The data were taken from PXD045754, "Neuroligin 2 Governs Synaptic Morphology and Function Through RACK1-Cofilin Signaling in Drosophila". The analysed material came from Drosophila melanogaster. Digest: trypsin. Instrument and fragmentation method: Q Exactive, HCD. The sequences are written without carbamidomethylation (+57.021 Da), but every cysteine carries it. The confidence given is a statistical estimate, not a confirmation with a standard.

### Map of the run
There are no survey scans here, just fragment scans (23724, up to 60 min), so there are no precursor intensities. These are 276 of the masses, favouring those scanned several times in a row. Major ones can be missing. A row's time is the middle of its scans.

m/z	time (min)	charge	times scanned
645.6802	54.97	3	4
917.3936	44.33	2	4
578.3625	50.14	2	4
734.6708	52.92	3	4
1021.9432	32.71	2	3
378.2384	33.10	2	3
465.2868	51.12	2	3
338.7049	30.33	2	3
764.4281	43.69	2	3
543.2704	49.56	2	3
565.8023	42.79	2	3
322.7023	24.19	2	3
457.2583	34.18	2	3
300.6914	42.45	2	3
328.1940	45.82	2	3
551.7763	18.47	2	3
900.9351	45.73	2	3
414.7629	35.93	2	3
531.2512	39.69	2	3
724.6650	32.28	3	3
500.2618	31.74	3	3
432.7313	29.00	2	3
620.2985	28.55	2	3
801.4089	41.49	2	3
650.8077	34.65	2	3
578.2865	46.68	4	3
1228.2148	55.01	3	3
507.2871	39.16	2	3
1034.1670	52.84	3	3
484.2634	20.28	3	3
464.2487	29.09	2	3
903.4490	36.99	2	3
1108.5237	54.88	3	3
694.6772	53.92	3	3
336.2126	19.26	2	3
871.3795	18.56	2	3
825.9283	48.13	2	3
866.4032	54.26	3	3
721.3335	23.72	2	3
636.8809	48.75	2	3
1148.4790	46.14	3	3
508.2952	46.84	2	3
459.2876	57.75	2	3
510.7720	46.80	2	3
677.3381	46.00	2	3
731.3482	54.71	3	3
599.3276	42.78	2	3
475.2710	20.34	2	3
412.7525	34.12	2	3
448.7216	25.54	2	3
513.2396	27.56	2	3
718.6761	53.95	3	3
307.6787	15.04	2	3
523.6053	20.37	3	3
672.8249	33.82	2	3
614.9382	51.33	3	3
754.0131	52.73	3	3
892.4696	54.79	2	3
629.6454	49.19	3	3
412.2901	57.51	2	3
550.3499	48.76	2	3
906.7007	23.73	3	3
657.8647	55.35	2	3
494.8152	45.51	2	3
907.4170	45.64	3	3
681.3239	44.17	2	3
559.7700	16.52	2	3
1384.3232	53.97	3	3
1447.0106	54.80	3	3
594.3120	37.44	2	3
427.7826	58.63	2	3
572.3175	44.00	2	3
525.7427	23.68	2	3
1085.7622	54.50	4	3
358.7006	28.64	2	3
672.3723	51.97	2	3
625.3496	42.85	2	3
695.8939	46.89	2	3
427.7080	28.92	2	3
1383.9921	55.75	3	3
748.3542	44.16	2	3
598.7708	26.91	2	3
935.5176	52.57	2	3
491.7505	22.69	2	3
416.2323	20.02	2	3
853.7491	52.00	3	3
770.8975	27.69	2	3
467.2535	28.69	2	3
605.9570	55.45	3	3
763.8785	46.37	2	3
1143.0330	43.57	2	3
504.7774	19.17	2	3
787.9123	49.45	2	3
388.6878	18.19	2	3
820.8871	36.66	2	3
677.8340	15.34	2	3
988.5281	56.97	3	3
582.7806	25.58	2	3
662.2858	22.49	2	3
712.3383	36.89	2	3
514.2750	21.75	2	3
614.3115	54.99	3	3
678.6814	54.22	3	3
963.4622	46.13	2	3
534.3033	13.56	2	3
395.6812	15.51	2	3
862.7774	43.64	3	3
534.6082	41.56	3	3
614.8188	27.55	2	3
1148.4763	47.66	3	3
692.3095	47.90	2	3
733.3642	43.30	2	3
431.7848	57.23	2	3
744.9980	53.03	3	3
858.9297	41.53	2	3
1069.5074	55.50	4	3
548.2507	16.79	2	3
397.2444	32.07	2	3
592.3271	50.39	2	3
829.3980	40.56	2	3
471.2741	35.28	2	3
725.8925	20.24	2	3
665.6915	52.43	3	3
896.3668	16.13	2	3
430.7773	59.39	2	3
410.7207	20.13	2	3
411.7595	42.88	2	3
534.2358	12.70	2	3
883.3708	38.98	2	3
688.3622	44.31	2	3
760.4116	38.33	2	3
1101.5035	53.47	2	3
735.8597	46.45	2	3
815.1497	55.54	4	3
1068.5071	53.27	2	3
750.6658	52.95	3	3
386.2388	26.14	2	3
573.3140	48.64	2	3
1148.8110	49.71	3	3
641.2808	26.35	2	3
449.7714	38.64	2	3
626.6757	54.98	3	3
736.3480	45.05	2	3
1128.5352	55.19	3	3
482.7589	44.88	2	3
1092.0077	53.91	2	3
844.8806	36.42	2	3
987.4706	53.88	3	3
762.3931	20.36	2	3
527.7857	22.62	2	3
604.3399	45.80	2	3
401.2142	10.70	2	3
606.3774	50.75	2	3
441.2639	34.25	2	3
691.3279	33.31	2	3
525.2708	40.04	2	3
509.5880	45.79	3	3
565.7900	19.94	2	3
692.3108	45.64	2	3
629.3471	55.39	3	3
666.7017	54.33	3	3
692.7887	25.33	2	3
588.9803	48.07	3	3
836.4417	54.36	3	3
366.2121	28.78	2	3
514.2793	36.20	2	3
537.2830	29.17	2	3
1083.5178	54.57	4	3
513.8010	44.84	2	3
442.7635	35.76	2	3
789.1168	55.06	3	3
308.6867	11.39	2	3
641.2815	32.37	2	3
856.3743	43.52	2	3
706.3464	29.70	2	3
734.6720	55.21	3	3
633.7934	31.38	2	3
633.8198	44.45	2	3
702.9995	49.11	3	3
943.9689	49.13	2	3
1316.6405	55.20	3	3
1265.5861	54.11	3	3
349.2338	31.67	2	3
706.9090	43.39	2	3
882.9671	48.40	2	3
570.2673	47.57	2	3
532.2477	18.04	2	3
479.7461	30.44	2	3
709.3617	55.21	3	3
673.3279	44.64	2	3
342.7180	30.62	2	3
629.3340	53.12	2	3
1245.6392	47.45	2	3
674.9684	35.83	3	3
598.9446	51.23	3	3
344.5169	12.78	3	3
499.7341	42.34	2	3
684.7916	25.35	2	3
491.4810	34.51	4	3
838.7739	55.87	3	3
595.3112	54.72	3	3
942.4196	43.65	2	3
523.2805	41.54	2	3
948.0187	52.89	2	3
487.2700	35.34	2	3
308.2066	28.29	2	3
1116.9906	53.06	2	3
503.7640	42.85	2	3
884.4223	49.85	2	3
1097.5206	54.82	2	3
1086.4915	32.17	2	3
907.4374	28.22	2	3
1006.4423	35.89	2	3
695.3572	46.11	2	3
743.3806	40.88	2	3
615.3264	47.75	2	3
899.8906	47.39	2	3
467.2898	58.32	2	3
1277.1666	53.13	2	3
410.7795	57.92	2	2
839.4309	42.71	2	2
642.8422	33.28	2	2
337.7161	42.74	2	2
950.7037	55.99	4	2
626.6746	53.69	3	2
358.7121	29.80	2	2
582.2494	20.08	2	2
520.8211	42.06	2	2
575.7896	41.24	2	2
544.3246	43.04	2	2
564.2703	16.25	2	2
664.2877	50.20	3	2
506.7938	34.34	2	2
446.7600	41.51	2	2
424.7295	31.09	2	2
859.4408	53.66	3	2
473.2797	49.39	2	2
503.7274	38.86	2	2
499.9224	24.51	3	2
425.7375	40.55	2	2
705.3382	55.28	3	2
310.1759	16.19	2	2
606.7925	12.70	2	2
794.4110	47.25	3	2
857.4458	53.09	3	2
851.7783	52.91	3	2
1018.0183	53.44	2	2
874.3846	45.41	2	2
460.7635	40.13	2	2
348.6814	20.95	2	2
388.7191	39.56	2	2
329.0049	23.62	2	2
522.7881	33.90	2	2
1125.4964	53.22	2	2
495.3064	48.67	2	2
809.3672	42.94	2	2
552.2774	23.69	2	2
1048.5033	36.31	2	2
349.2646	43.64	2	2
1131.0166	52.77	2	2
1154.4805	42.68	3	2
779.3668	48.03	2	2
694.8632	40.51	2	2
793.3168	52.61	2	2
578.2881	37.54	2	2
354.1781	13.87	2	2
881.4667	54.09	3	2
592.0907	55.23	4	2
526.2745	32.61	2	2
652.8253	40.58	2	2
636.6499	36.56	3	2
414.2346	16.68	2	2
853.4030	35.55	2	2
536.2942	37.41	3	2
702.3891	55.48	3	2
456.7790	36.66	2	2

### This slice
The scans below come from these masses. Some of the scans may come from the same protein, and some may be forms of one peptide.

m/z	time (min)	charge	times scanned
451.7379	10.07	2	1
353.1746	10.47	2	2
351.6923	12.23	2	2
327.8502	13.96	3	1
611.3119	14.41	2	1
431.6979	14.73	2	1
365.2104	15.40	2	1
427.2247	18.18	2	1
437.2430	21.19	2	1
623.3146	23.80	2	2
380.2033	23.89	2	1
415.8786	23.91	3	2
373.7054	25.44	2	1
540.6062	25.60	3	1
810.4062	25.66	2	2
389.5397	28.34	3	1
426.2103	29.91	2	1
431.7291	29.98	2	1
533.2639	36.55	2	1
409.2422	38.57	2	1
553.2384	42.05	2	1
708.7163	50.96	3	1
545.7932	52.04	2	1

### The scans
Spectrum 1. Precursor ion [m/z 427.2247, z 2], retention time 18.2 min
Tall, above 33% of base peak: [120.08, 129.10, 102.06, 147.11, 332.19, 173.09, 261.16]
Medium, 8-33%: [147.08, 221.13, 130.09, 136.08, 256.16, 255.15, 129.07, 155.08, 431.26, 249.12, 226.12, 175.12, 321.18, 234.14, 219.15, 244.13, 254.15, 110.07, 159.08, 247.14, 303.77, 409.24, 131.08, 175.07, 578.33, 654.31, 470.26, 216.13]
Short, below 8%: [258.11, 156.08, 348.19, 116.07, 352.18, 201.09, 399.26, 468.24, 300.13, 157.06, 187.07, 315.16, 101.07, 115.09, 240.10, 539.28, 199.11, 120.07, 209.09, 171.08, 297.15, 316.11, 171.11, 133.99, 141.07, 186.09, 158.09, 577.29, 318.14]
Peak assignments: 147.11 y1, 261.16 y2, 332.19 y3, 431.26 y4, 216.13 y4^2+, 578.33 y5, 175.07 b2, 129.10 y1-18, 130.09 y1-17, 244.13 y2-17, 315.16 y3-17, 157.06 b2-18, 258.11 b3-18, 147.08 a2, 348.19 internal TFV, 120.08 imm F
Match: SSTFVANK (99%)
Likely co-fragmented peptide: AEDAFSSK (2+, m/z 427.70): 201.09 b2, 234.14 y2, 316.11 b3, 321.18 y3, 468.24 y4, 539.28 y5, 654.31 y6

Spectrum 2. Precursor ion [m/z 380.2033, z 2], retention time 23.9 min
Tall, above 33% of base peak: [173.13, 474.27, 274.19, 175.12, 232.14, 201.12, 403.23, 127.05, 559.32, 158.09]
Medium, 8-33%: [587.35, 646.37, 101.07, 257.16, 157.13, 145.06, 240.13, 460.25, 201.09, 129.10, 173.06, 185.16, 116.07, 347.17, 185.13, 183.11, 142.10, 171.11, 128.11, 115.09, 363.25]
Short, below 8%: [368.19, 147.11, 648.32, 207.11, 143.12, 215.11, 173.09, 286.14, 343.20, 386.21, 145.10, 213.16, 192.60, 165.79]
Peak assignments: 175.12 y1, 274.19 y2, 403.23 y3, 474.27 y4, 587.35 y5, 173.06 b2, 158.09 y1-17, 257.16 y2-17, 145.06 a2, 157.13 internal LA-28, 173.09 internal AE-28, 185.13 internal LA, 201.09 internal AE
Match: GDLAEVR (99%)

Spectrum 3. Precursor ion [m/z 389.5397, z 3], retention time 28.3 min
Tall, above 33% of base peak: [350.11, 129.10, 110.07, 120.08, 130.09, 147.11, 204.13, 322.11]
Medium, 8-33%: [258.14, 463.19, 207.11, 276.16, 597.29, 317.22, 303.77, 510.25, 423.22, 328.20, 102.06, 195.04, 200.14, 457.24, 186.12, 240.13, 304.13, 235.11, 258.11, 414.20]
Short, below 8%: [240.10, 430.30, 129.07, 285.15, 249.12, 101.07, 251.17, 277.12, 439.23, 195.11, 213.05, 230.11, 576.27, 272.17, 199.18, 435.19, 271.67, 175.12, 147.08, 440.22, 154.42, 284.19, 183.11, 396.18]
Peak assignments: 147.11 y1, 276.16 y2, 423.22 y3, 510.25 y4, 597.29 y5, 200.14 b2, 328.20 b3, 457.24 b4, 129.10 y1-18, 130.09 y1-17, 258.14 y2-18, 183.11 b2-17, 439.23 b4-18, 440.22 b4-17, 101.07 imm Q, 102.06 imm E, 120.08 imm F
Match: AKQELSSFEK (99%)

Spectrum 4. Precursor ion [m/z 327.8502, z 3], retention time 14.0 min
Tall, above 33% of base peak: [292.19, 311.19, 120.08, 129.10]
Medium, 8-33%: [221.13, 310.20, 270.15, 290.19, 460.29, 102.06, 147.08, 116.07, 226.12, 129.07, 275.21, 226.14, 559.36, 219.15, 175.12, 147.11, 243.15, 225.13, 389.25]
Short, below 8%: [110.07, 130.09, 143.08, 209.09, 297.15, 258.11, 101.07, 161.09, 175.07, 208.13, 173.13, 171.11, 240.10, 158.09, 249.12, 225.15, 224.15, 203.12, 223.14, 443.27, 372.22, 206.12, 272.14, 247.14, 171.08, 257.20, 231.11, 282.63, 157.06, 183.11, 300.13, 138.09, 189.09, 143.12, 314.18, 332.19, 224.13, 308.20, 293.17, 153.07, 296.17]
Against scan 1, this peptide measures about 128.09 Da heavier. The peaks in common include that scan's b2 and y1. Moved by the same mass: scan 1's y2 to 389.25 (y3 here), y3 to 460.29 (y4 here), y4 to 559.36 (y5 here).
Peak assignments: 147.11 y1, 275.21 y2, 389.25 y3, 460.29 y4, 559.36 y5, 175.07 b2, 129.10 y1-18, 130.09 y1-17, 257.20 y2-18, 372.22 y3-17, 443.27 y4-17, 157.06 b2-18, 258.11 b3-18, 147.08 a2, 314.18 internal ANK, 120.08 imm F
Match: SSTFVANKK (99%)

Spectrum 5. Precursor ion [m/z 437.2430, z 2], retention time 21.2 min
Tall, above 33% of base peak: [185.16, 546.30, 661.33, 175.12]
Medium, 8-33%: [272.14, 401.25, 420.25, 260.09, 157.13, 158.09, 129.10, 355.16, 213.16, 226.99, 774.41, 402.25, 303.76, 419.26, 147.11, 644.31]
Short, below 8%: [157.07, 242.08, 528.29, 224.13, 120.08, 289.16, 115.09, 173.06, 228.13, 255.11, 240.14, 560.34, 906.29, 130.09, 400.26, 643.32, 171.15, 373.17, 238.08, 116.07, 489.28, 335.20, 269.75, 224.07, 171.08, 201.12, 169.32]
Peak assignments: 175.12 y1, 289.16 y2, 402.25 y3, 489.28 y4, 546.30 y5, 661.33 y6, 774.41 y7, 213.16 b2, 158.09 y1-17, 272.14 y2-17, 528.29 y5-18, 643.32 y6-18, 185.16 a2, 173.06 internal DG, 201.12 internal SI, 228.13 internal IN, 242.08 internal DGS-18, 260.09 internal DGS, 373.17 internal IDGS
Match: VIDGSINR (99%)

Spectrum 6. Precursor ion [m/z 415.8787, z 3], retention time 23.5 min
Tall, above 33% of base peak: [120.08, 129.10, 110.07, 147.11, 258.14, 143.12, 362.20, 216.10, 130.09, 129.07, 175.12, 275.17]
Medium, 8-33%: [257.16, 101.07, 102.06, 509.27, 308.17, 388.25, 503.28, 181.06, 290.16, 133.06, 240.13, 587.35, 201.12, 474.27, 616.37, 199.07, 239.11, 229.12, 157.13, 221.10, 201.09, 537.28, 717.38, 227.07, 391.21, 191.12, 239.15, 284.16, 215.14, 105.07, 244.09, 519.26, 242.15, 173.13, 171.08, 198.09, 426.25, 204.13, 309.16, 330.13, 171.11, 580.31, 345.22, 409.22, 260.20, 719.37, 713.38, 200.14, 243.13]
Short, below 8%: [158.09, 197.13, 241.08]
Peak assignments: 147.11 y1, 275.17 y2, 362.20 y3, 509.27 y4, 580.31 y5, 171.11 b2, 308.17 b3, 409.22 b4, 537.28 b5, 129.10 y1-18, 130.09 y1-17, 257.16 y2-18, 258.14 y2-17, 290.16 b3-18, 391.21 b4-18, 519.26 b5-18, 143.12 a2, 198.09 internal SQ-18, 201.09 internal EA, 216.10 internal SQ, 221.10 internal HT-18, 239.11 internal HT, 101.07 imm Q, 102.06 imm E, 110.07 imm H, 120.08 imm F
Match: GIHTQEAFSQK (99%)

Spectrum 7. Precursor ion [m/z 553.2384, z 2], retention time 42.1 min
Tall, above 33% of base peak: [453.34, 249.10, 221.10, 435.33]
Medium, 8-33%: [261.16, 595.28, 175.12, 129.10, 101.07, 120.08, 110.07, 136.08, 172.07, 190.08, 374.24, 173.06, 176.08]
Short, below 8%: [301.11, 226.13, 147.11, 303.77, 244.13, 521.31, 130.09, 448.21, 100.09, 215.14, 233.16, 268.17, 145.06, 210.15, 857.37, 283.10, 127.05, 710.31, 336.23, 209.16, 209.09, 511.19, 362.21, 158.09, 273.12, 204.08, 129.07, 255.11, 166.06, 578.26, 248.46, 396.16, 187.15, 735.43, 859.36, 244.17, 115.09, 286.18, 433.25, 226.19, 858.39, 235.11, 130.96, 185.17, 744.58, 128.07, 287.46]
Peak assignments: 175.12 y1, 448.21 y4, 595.28 y5, 710.31 y6, 857.37 y7, 249.10 b2, 396.16 b3, 511.19 b4, 158.09 y1-17, 273.12 y2-17, 578.26 y5-17, 221.10 a2, 101.07 imm Q, 110.07 imm H, 120.08 imm F
Match: (pyro)-QHFDFGTDR (99%)

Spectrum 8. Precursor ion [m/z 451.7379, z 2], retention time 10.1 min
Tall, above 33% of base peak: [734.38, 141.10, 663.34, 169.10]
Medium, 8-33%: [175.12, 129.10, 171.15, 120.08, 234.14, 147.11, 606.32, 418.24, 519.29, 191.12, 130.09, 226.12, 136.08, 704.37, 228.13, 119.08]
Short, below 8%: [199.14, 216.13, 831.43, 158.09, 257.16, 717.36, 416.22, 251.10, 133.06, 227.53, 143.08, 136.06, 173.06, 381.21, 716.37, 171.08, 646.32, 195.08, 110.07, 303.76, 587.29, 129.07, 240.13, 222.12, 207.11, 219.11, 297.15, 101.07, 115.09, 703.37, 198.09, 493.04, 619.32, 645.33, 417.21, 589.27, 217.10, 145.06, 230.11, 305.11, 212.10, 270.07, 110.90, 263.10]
Peak assignments: 175.12 y1, 418.24 y4, 519.29 y5, 606.32 y6, 663.34 y7, 734.38 y8, 831.43 y9, 416.22 y9^2+, 169.10 b2, 240.13 b3, 297.15 b4, 158.09 y1-17, 257.16 y2-17, 645.33 y7-18, 646.32 y7-17, 716.37 y8-18, 717.36 y8-17, 222.12 b3-18, 141.10 a2, 101.07 internal AG-28, 129.07 internal AG, 145.06 internal GS, 226.12 internal PAG
Match: APAGSTGSVR (99%)

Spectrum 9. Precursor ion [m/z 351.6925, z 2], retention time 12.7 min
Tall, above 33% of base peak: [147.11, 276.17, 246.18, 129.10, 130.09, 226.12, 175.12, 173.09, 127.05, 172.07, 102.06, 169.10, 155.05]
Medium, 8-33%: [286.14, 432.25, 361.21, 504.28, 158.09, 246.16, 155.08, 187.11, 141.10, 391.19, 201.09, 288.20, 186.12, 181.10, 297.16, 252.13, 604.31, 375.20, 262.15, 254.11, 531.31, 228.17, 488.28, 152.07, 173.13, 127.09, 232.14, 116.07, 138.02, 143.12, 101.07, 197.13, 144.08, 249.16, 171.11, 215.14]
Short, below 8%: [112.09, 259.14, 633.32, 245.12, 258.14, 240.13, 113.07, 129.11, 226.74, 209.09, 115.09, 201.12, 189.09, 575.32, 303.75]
Peak assignments: 147.11 y1, 246.18 y2, 361.21 y3, 432.25 y4, 531.31 y5, 172.07 b2, 129.10 y1-18, 130.09 y1-17, 228.17 y2-18, 155.05 b2-17, 254.11 b3-17, 144.08 a2, 286.14 internal VAD
Match: GNVADVK (98%)

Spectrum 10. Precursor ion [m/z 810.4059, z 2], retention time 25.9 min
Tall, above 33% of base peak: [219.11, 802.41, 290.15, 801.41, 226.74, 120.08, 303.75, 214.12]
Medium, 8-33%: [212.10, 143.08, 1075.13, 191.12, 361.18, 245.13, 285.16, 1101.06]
Peak assignments: 801.41 y9, 219.11 b2, 290.15 b3, 361.18 b4, 191.12 a2, 143.08 internal AA, 214.12 internal AAA, 285.16 internal AAAA, 120.08 imm F
Match: FAAAASASAAPAAGGATEK (60%); another sequence or form (40%)

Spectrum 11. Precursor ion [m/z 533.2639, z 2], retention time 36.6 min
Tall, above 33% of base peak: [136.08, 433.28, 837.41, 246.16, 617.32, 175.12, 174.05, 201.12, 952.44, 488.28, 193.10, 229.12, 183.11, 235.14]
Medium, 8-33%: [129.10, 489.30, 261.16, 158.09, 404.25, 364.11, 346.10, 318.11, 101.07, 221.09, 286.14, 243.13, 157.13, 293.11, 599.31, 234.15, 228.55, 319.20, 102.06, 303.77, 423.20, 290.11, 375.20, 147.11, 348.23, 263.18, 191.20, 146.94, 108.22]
Peak assignments: 175.12 y1, 246.16 y2, 375.20 y3, 488.28 y4, 617.32 y5, 837.41 y7, 952.44 y8, 229.12 b2, 286.14 b3, 158.09 y1-17, 599.31 y5-18, 201.12 a2, 193.10 internal GY-28, 221.09 internal GY, 243.13 internal EL, 293.11 internal YE, 102.06 imm E, 136.08 imm Y
Match: LDGYELEAR (99%)

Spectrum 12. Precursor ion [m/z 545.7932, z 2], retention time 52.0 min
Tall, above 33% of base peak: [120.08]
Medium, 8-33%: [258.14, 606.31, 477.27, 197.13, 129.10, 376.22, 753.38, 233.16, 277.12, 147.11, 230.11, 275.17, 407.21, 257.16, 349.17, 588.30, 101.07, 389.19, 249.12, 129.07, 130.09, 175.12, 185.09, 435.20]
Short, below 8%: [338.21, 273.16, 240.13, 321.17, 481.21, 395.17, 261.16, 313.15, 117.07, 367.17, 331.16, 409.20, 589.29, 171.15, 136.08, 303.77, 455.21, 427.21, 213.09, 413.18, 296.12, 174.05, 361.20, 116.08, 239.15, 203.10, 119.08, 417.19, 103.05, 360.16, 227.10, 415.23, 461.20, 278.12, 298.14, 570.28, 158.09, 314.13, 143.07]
Peak assignments: 147.11 y1, 275.17 y2, 376.22 y3, 477.27 y4, 606.31 y5, 753.38 y6, 338.21 b3, 129.10 y1-18, 130.09 y1-17, 257.16 y2-18, 258.14 y2-17, 588.30 y5-18, 589.29 y5-17, 197.13 a2, 185.09 internal TT-18, 203.10 internal TT, 230.11 internal TQ, 233.16 internal LF-28, 249.12 internal FE-28, 261.16 internal LF, 277.12 internal FE, 101.07 imm Q, 120.08 imm F
Match: (pyro)-QILFETTQK (99%)

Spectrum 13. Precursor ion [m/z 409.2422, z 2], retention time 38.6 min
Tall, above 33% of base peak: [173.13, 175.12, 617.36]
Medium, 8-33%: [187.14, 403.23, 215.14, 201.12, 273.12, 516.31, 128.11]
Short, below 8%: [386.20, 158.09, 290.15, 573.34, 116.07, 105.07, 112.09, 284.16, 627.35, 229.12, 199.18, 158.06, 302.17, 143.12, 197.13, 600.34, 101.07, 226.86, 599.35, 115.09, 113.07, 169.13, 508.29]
Peak assignments: 175.12 y1, 290.15 y2, 403.23 y3, 516.31 y4, 617.36 y5, 201.12 b2, 302.17 b3, 158.09 y1-17, 273.12 y2-17, 386.20 y3-17, 599.35 y5-18, 284.16 b3-18, 173.13 a2, 187.14 internal IT-28, 197.13 internal IT-18, 215.14 internal IT, 229.12 internal ID, 112.09 imm R-17
Match: SITLIDR (99%)

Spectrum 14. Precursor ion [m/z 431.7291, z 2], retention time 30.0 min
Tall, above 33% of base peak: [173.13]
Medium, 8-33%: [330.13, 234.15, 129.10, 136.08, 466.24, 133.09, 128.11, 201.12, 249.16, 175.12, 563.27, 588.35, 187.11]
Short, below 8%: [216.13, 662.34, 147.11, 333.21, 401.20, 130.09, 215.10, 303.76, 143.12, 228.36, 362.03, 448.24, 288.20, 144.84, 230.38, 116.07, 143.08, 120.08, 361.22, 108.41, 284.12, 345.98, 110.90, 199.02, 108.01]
Peak assignments: 147.11 y1, 234.15 y2, 333.21 y3, 448.24 y4, 563.27 y5, 662.34 y6, 201.12 b2, 129.10 y1-18, 130.09 y1-17, 216.13 y2-18, 173.13 a2, 187.11 internal VS, 215.10 internal VD, 330.13 internal VDD
Match: SIVDDVSK (99%)

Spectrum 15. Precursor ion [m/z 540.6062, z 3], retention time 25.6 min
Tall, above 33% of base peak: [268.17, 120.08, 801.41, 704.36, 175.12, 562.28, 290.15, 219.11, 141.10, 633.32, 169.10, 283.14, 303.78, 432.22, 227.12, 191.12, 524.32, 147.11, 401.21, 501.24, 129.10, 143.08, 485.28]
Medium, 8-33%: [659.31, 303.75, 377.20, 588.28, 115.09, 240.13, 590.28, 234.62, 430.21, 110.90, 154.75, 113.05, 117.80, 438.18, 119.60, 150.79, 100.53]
Peak assignments: 147.11 y1, 377.20 y3, 562.28 y6, 633.32 y7, 704.36 y8, 801.41 y9, 401.21 y9^2+, 219.11 b2, 290.15 b3, 432.22 b5, 590.28 b7, 129.10 y1-18, 501.24 b6-18, 659.31 b8-18, 191.12 a2, 115.09 internal AA-28, 141.10 internal AP-28, 143.08 internal AA, 169.10 internal AP, 240.13 internal AAP, 120.08 imm F
Match: FAAAASASAAPAAGGATEK (99%)

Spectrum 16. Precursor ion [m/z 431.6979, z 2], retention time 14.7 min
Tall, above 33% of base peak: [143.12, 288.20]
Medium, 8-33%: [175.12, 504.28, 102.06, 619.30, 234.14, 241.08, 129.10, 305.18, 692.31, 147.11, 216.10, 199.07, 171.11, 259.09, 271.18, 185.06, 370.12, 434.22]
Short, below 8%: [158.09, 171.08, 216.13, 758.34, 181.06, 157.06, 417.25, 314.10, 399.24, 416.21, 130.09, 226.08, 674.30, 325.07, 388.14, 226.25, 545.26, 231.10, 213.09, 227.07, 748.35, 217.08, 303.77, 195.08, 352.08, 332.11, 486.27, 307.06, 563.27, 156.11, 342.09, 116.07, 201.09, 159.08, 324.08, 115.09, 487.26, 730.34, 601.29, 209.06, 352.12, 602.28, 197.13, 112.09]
Peak assignments: 175.12 y1, 288.20 y2, 417.25 y3, 504.28 y4, 619.30 y5, 748.35 y6, 158.09 y1-17, 271.18 y2-17, 399.24 y3-18, 486.27 y4-18, 601.29 y5-18, 602.28 y5-17, 730.34 y6-18, 226.08 b2-18, 227.07 b2-17, 342.09 b3-17, 216.10 a2, 314.10 internal EDS-18, 332.11 internal EDS, 102.06 imm E, 112.09 imm R-17
Match: NEDSELR (99%)
Likely co-fragmented peptide: GIEEEASK (2+, m/z 431.71): 147.11 y1, 171.11 b2, 234.14 y2, 305.18 y3, 434.22 y4, 563.27 y5, 692.31 y6

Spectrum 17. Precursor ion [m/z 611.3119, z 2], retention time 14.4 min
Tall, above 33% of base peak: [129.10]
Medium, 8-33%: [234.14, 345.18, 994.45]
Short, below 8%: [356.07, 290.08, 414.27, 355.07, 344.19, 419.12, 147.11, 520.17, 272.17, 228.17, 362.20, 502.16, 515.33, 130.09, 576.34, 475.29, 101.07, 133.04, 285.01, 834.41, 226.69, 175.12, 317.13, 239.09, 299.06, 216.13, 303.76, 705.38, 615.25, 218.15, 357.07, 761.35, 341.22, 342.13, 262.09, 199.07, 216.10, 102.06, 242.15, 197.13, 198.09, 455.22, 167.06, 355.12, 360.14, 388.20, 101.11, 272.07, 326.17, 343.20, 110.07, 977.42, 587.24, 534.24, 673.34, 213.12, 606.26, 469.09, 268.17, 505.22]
Peak assignments: 147.11 y1, 234.14 y2, 362.20 y3, 475.29 y4, 576.34 y5, 705.38 y6, 994.45 y8, 228.17 b2, 388.20 b3, 129.10 y1-18, 130.09 y1-17, 216.13 y2-18, 344.19 y3-18, 345.18 y3-17, 977.42 y8-17, 342.13 internal EET-18, 343.20 internal TLQ, 360.14 internal EET, 419.12 internal CEE, 520.17 internal CEET, 101.07 imm Q, 101.11 imm K, 102.06 imm E, 133.04 imm C(cam)
Match: VKCEETLQSK (99%)

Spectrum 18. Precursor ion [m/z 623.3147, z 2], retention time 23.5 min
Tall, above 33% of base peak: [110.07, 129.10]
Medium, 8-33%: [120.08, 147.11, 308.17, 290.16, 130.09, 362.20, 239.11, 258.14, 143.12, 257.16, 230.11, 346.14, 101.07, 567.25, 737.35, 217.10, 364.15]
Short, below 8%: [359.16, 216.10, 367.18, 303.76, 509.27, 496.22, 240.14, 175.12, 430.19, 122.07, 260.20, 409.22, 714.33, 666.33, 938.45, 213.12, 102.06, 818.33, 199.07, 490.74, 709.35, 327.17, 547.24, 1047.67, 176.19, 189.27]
The same neutral mass as scan 6, at another charge and at about the same time. The peaks in common include scan 6's b3, b4, y1, y3 and y4.
Peak assignments: 147.11 y1, 362.20 y3, 509.27 y4, 709.35 y6, 938.45 y8, 308.17 b3, 409.22 b4, 666.33 b6, 737.35 b7, 129.10 y1-18, 130.09 y1-17, 257.16 y2-18, 258.14 y2-17, 290.16 b3-18, 143.12 a2, 216.10 internal SQ, 230.11 internal TQ, 239.11 internal HT, 359.16 internal TQE, 430.19 internal TQEA, 496.22 internal HTQE, 101.07 imm Q, 102.06 imm E, 110.07 imm H, 120.08 imm F
Match: GIHTQEAFSQK (99%)

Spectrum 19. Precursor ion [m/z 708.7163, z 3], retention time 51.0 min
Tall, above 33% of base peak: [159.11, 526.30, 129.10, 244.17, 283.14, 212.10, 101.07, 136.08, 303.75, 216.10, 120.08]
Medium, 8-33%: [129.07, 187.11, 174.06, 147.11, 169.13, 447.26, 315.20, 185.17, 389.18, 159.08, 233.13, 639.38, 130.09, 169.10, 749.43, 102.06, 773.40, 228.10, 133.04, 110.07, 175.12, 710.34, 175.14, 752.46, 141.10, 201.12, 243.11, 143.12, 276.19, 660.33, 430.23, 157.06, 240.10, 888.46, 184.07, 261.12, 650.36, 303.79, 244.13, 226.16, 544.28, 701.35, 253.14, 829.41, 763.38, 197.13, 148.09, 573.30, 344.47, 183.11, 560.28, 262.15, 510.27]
Peak assignments: 147.11 y1, 244.17 y2, 315.20 y3, 526.30 y5, 639.38 y6, 752.46 y7, 187.11 b2, 430.23 b4, 660.33 b6, 773.40 b7, 129.10 y1-18, 130.09 y1-17, 226.16 y2-18, 169.10 b2-18, 159.11 a2, 283.14 internal PNA, 101.07 imm Q, 102.06 imm E
Match: SVDKETLNQAASQLLPNAPK (99%)

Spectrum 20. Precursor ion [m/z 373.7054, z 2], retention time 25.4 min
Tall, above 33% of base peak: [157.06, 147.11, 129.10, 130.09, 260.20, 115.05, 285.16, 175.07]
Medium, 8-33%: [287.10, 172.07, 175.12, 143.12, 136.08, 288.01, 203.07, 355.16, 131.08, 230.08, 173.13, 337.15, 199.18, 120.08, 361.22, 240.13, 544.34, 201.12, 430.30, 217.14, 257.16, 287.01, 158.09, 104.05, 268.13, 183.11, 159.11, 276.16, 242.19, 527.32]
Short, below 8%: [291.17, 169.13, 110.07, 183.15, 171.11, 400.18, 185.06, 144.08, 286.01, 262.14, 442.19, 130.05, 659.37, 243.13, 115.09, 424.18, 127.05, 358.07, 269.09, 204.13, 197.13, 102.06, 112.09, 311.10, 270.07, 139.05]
Peak assignments: 147.11 y1, 260.20 y2, 430.30 y4, 544.34 y5, 659.37 y6, 203.07 b2, 129.10 y1-18, 130.09 y1-17, 242.19 y2-18, 527.32 y5-17, 185.06 b2-18, 175.07 a2, 285.16 internal NGL, 287.10 internal DNG, 400.18 internal DNGL
Match: SDNGLLK (98%)

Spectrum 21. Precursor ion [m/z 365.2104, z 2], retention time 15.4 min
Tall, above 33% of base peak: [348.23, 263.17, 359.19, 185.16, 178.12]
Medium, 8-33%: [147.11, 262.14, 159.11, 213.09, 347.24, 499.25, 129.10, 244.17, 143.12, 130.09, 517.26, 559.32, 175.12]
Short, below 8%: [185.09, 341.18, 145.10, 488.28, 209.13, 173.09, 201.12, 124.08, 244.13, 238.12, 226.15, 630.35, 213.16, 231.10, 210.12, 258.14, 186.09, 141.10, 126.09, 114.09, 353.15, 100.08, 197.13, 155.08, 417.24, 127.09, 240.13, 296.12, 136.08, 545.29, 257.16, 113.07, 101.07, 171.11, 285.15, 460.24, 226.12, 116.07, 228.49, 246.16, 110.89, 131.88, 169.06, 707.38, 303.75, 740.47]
Peak assignments: 147.11 y1, 262.14 y2, 359.19 y3, 460.24 y4, 517.26 y5, 630.35 y6, 213.16 b2, 129.10 y1-18, 130.09 y1-17, 244.13 y2-18, 341.18 y3-18, 499.25 y5-18, 185.16 a2
Match: VIGTPDK (98%)

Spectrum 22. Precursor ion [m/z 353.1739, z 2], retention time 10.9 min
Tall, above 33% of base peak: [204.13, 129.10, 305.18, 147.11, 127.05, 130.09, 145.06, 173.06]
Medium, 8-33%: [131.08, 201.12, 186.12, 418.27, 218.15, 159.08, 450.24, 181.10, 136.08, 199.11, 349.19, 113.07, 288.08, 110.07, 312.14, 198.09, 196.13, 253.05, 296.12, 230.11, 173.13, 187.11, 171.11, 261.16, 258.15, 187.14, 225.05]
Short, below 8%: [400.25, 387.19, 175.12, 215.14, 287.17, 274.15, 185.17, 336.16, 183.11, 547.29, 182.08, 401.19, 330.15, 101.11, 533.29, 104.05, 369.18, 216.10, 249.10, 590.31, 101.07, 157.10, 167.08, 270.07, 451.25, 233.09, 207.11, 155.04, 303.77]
Peak assignments: 147.11 y1, 204.13 y2, 305.18 y3, 418.27 y4, 533.29 y5, 590.31 y6, 173.06 b2, 288.08 b3, 129.10 y1-18, 130.09 y1-17, 186.12 y2-18, 187.11 y2-17, 287.17 y3-18, 400.25 y4-18, 201.12 y4-17^2+, 258.15 y5-18^2+, 155.04 b2-18, 270.07 b3-18, 145.06 a2, 131.08 internal TG-28, 159.08 internal TG, 187.14 internal LT-28, 215.14 internal LT, 387.19 internal GDLT, 101.11 imm K
Match: DGDLTGK (99%)

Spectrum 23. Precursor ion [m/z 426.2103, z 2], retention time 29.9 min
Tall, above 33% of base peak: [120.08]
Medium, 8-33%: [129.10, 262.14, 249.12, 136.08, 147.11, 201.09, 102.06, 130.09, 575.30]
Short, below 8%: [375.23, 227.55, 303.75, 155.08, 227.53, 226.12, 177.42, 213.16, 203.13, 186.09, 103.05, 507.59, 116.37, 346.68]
Peak assignments: 147.11 y1, 262.14 y2, 375.23 y3, 575.30 y5, 129.10 y1-18, 130.09 y1-17, 249.12 a2, 201.09 internal EA, 102.06 imm E, 120.08 imm F
Match: FEAELDK (95%)

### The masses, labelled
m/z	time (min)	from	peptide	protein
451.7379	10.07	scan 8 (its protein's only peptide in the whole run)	APAGSTGSVR	CG11334 (rests on one peptide)
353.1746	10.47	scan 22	DGDLTGK	apolpp
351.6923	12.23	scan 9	GNVADVK	apolpp
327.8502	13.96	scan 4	SSTFVANKK	apolpp
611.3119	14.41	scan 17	VKCEETLQSK	apolpp
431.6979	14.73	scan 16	NEDSELR	apolpp
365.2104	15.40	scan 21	VIGTPDK	apolpp
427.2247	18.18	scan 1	SSTFVANK	apolpp
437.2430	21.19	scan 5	VIDGSINR	apolpp
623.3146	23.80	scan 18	GIHTQEAFSQK	apolpp
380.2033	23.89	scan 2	GDLAEVR	RpLP0
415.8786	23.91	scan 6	GIHTQEAFSQK	apolpp
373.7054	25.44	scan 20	SDNGLLK	apolpp
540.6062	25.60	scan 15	FAAAASASAAPAAGGATEK	RpLP0
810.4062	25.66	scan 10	FAAAASASAAPAAGGATEK (uncertain)	RpLP0, if the peptide is right
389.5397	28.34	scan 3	AKQELSSFEK	apolpp
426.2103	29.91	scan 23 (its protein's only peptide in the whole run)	FEAELDK	Pmi (rests on one peptide)
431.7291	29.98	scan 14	SIVDDVSK	apolpp
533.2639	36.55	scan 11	LDGYELEAR	apolpp
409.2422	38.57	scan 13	SITLIDR	apolpp
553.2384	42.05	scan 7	(pyro)-QHFDFGTDR	apolpp
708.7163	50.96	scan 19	SVDKETLNQAASQLLPNAPK	apolpp
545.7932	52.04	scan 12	(pyro)-QILFETTQK	apolpp

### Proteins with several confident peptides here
- Scans 1, 3, 4, 5, 6, 7, 9, 11, 12, 13, 14, 16, 17, 18, 19, 20, 21 and 22: 17 peptides of Apolipophorins (apolpp, Q9V496). These scans cover residues 36-42, 397-416, 509-518, 527-533, 707-714, 770-779, 999-1009, 1378-1384, 1540-1547, 1781-1787, 1940-1948, 2005-2013, 2142-2150, 2836-2842, 3125-3131 and 3339-3347 of its 3351 residues.
- Scans 2 and 15: 2 peptides of Large ribosomal subunit protein uL10 (RpLP0, P19889). These scans cover residues 93-99 and 275-293 of its 317 residues. Scan 10 may belong here too.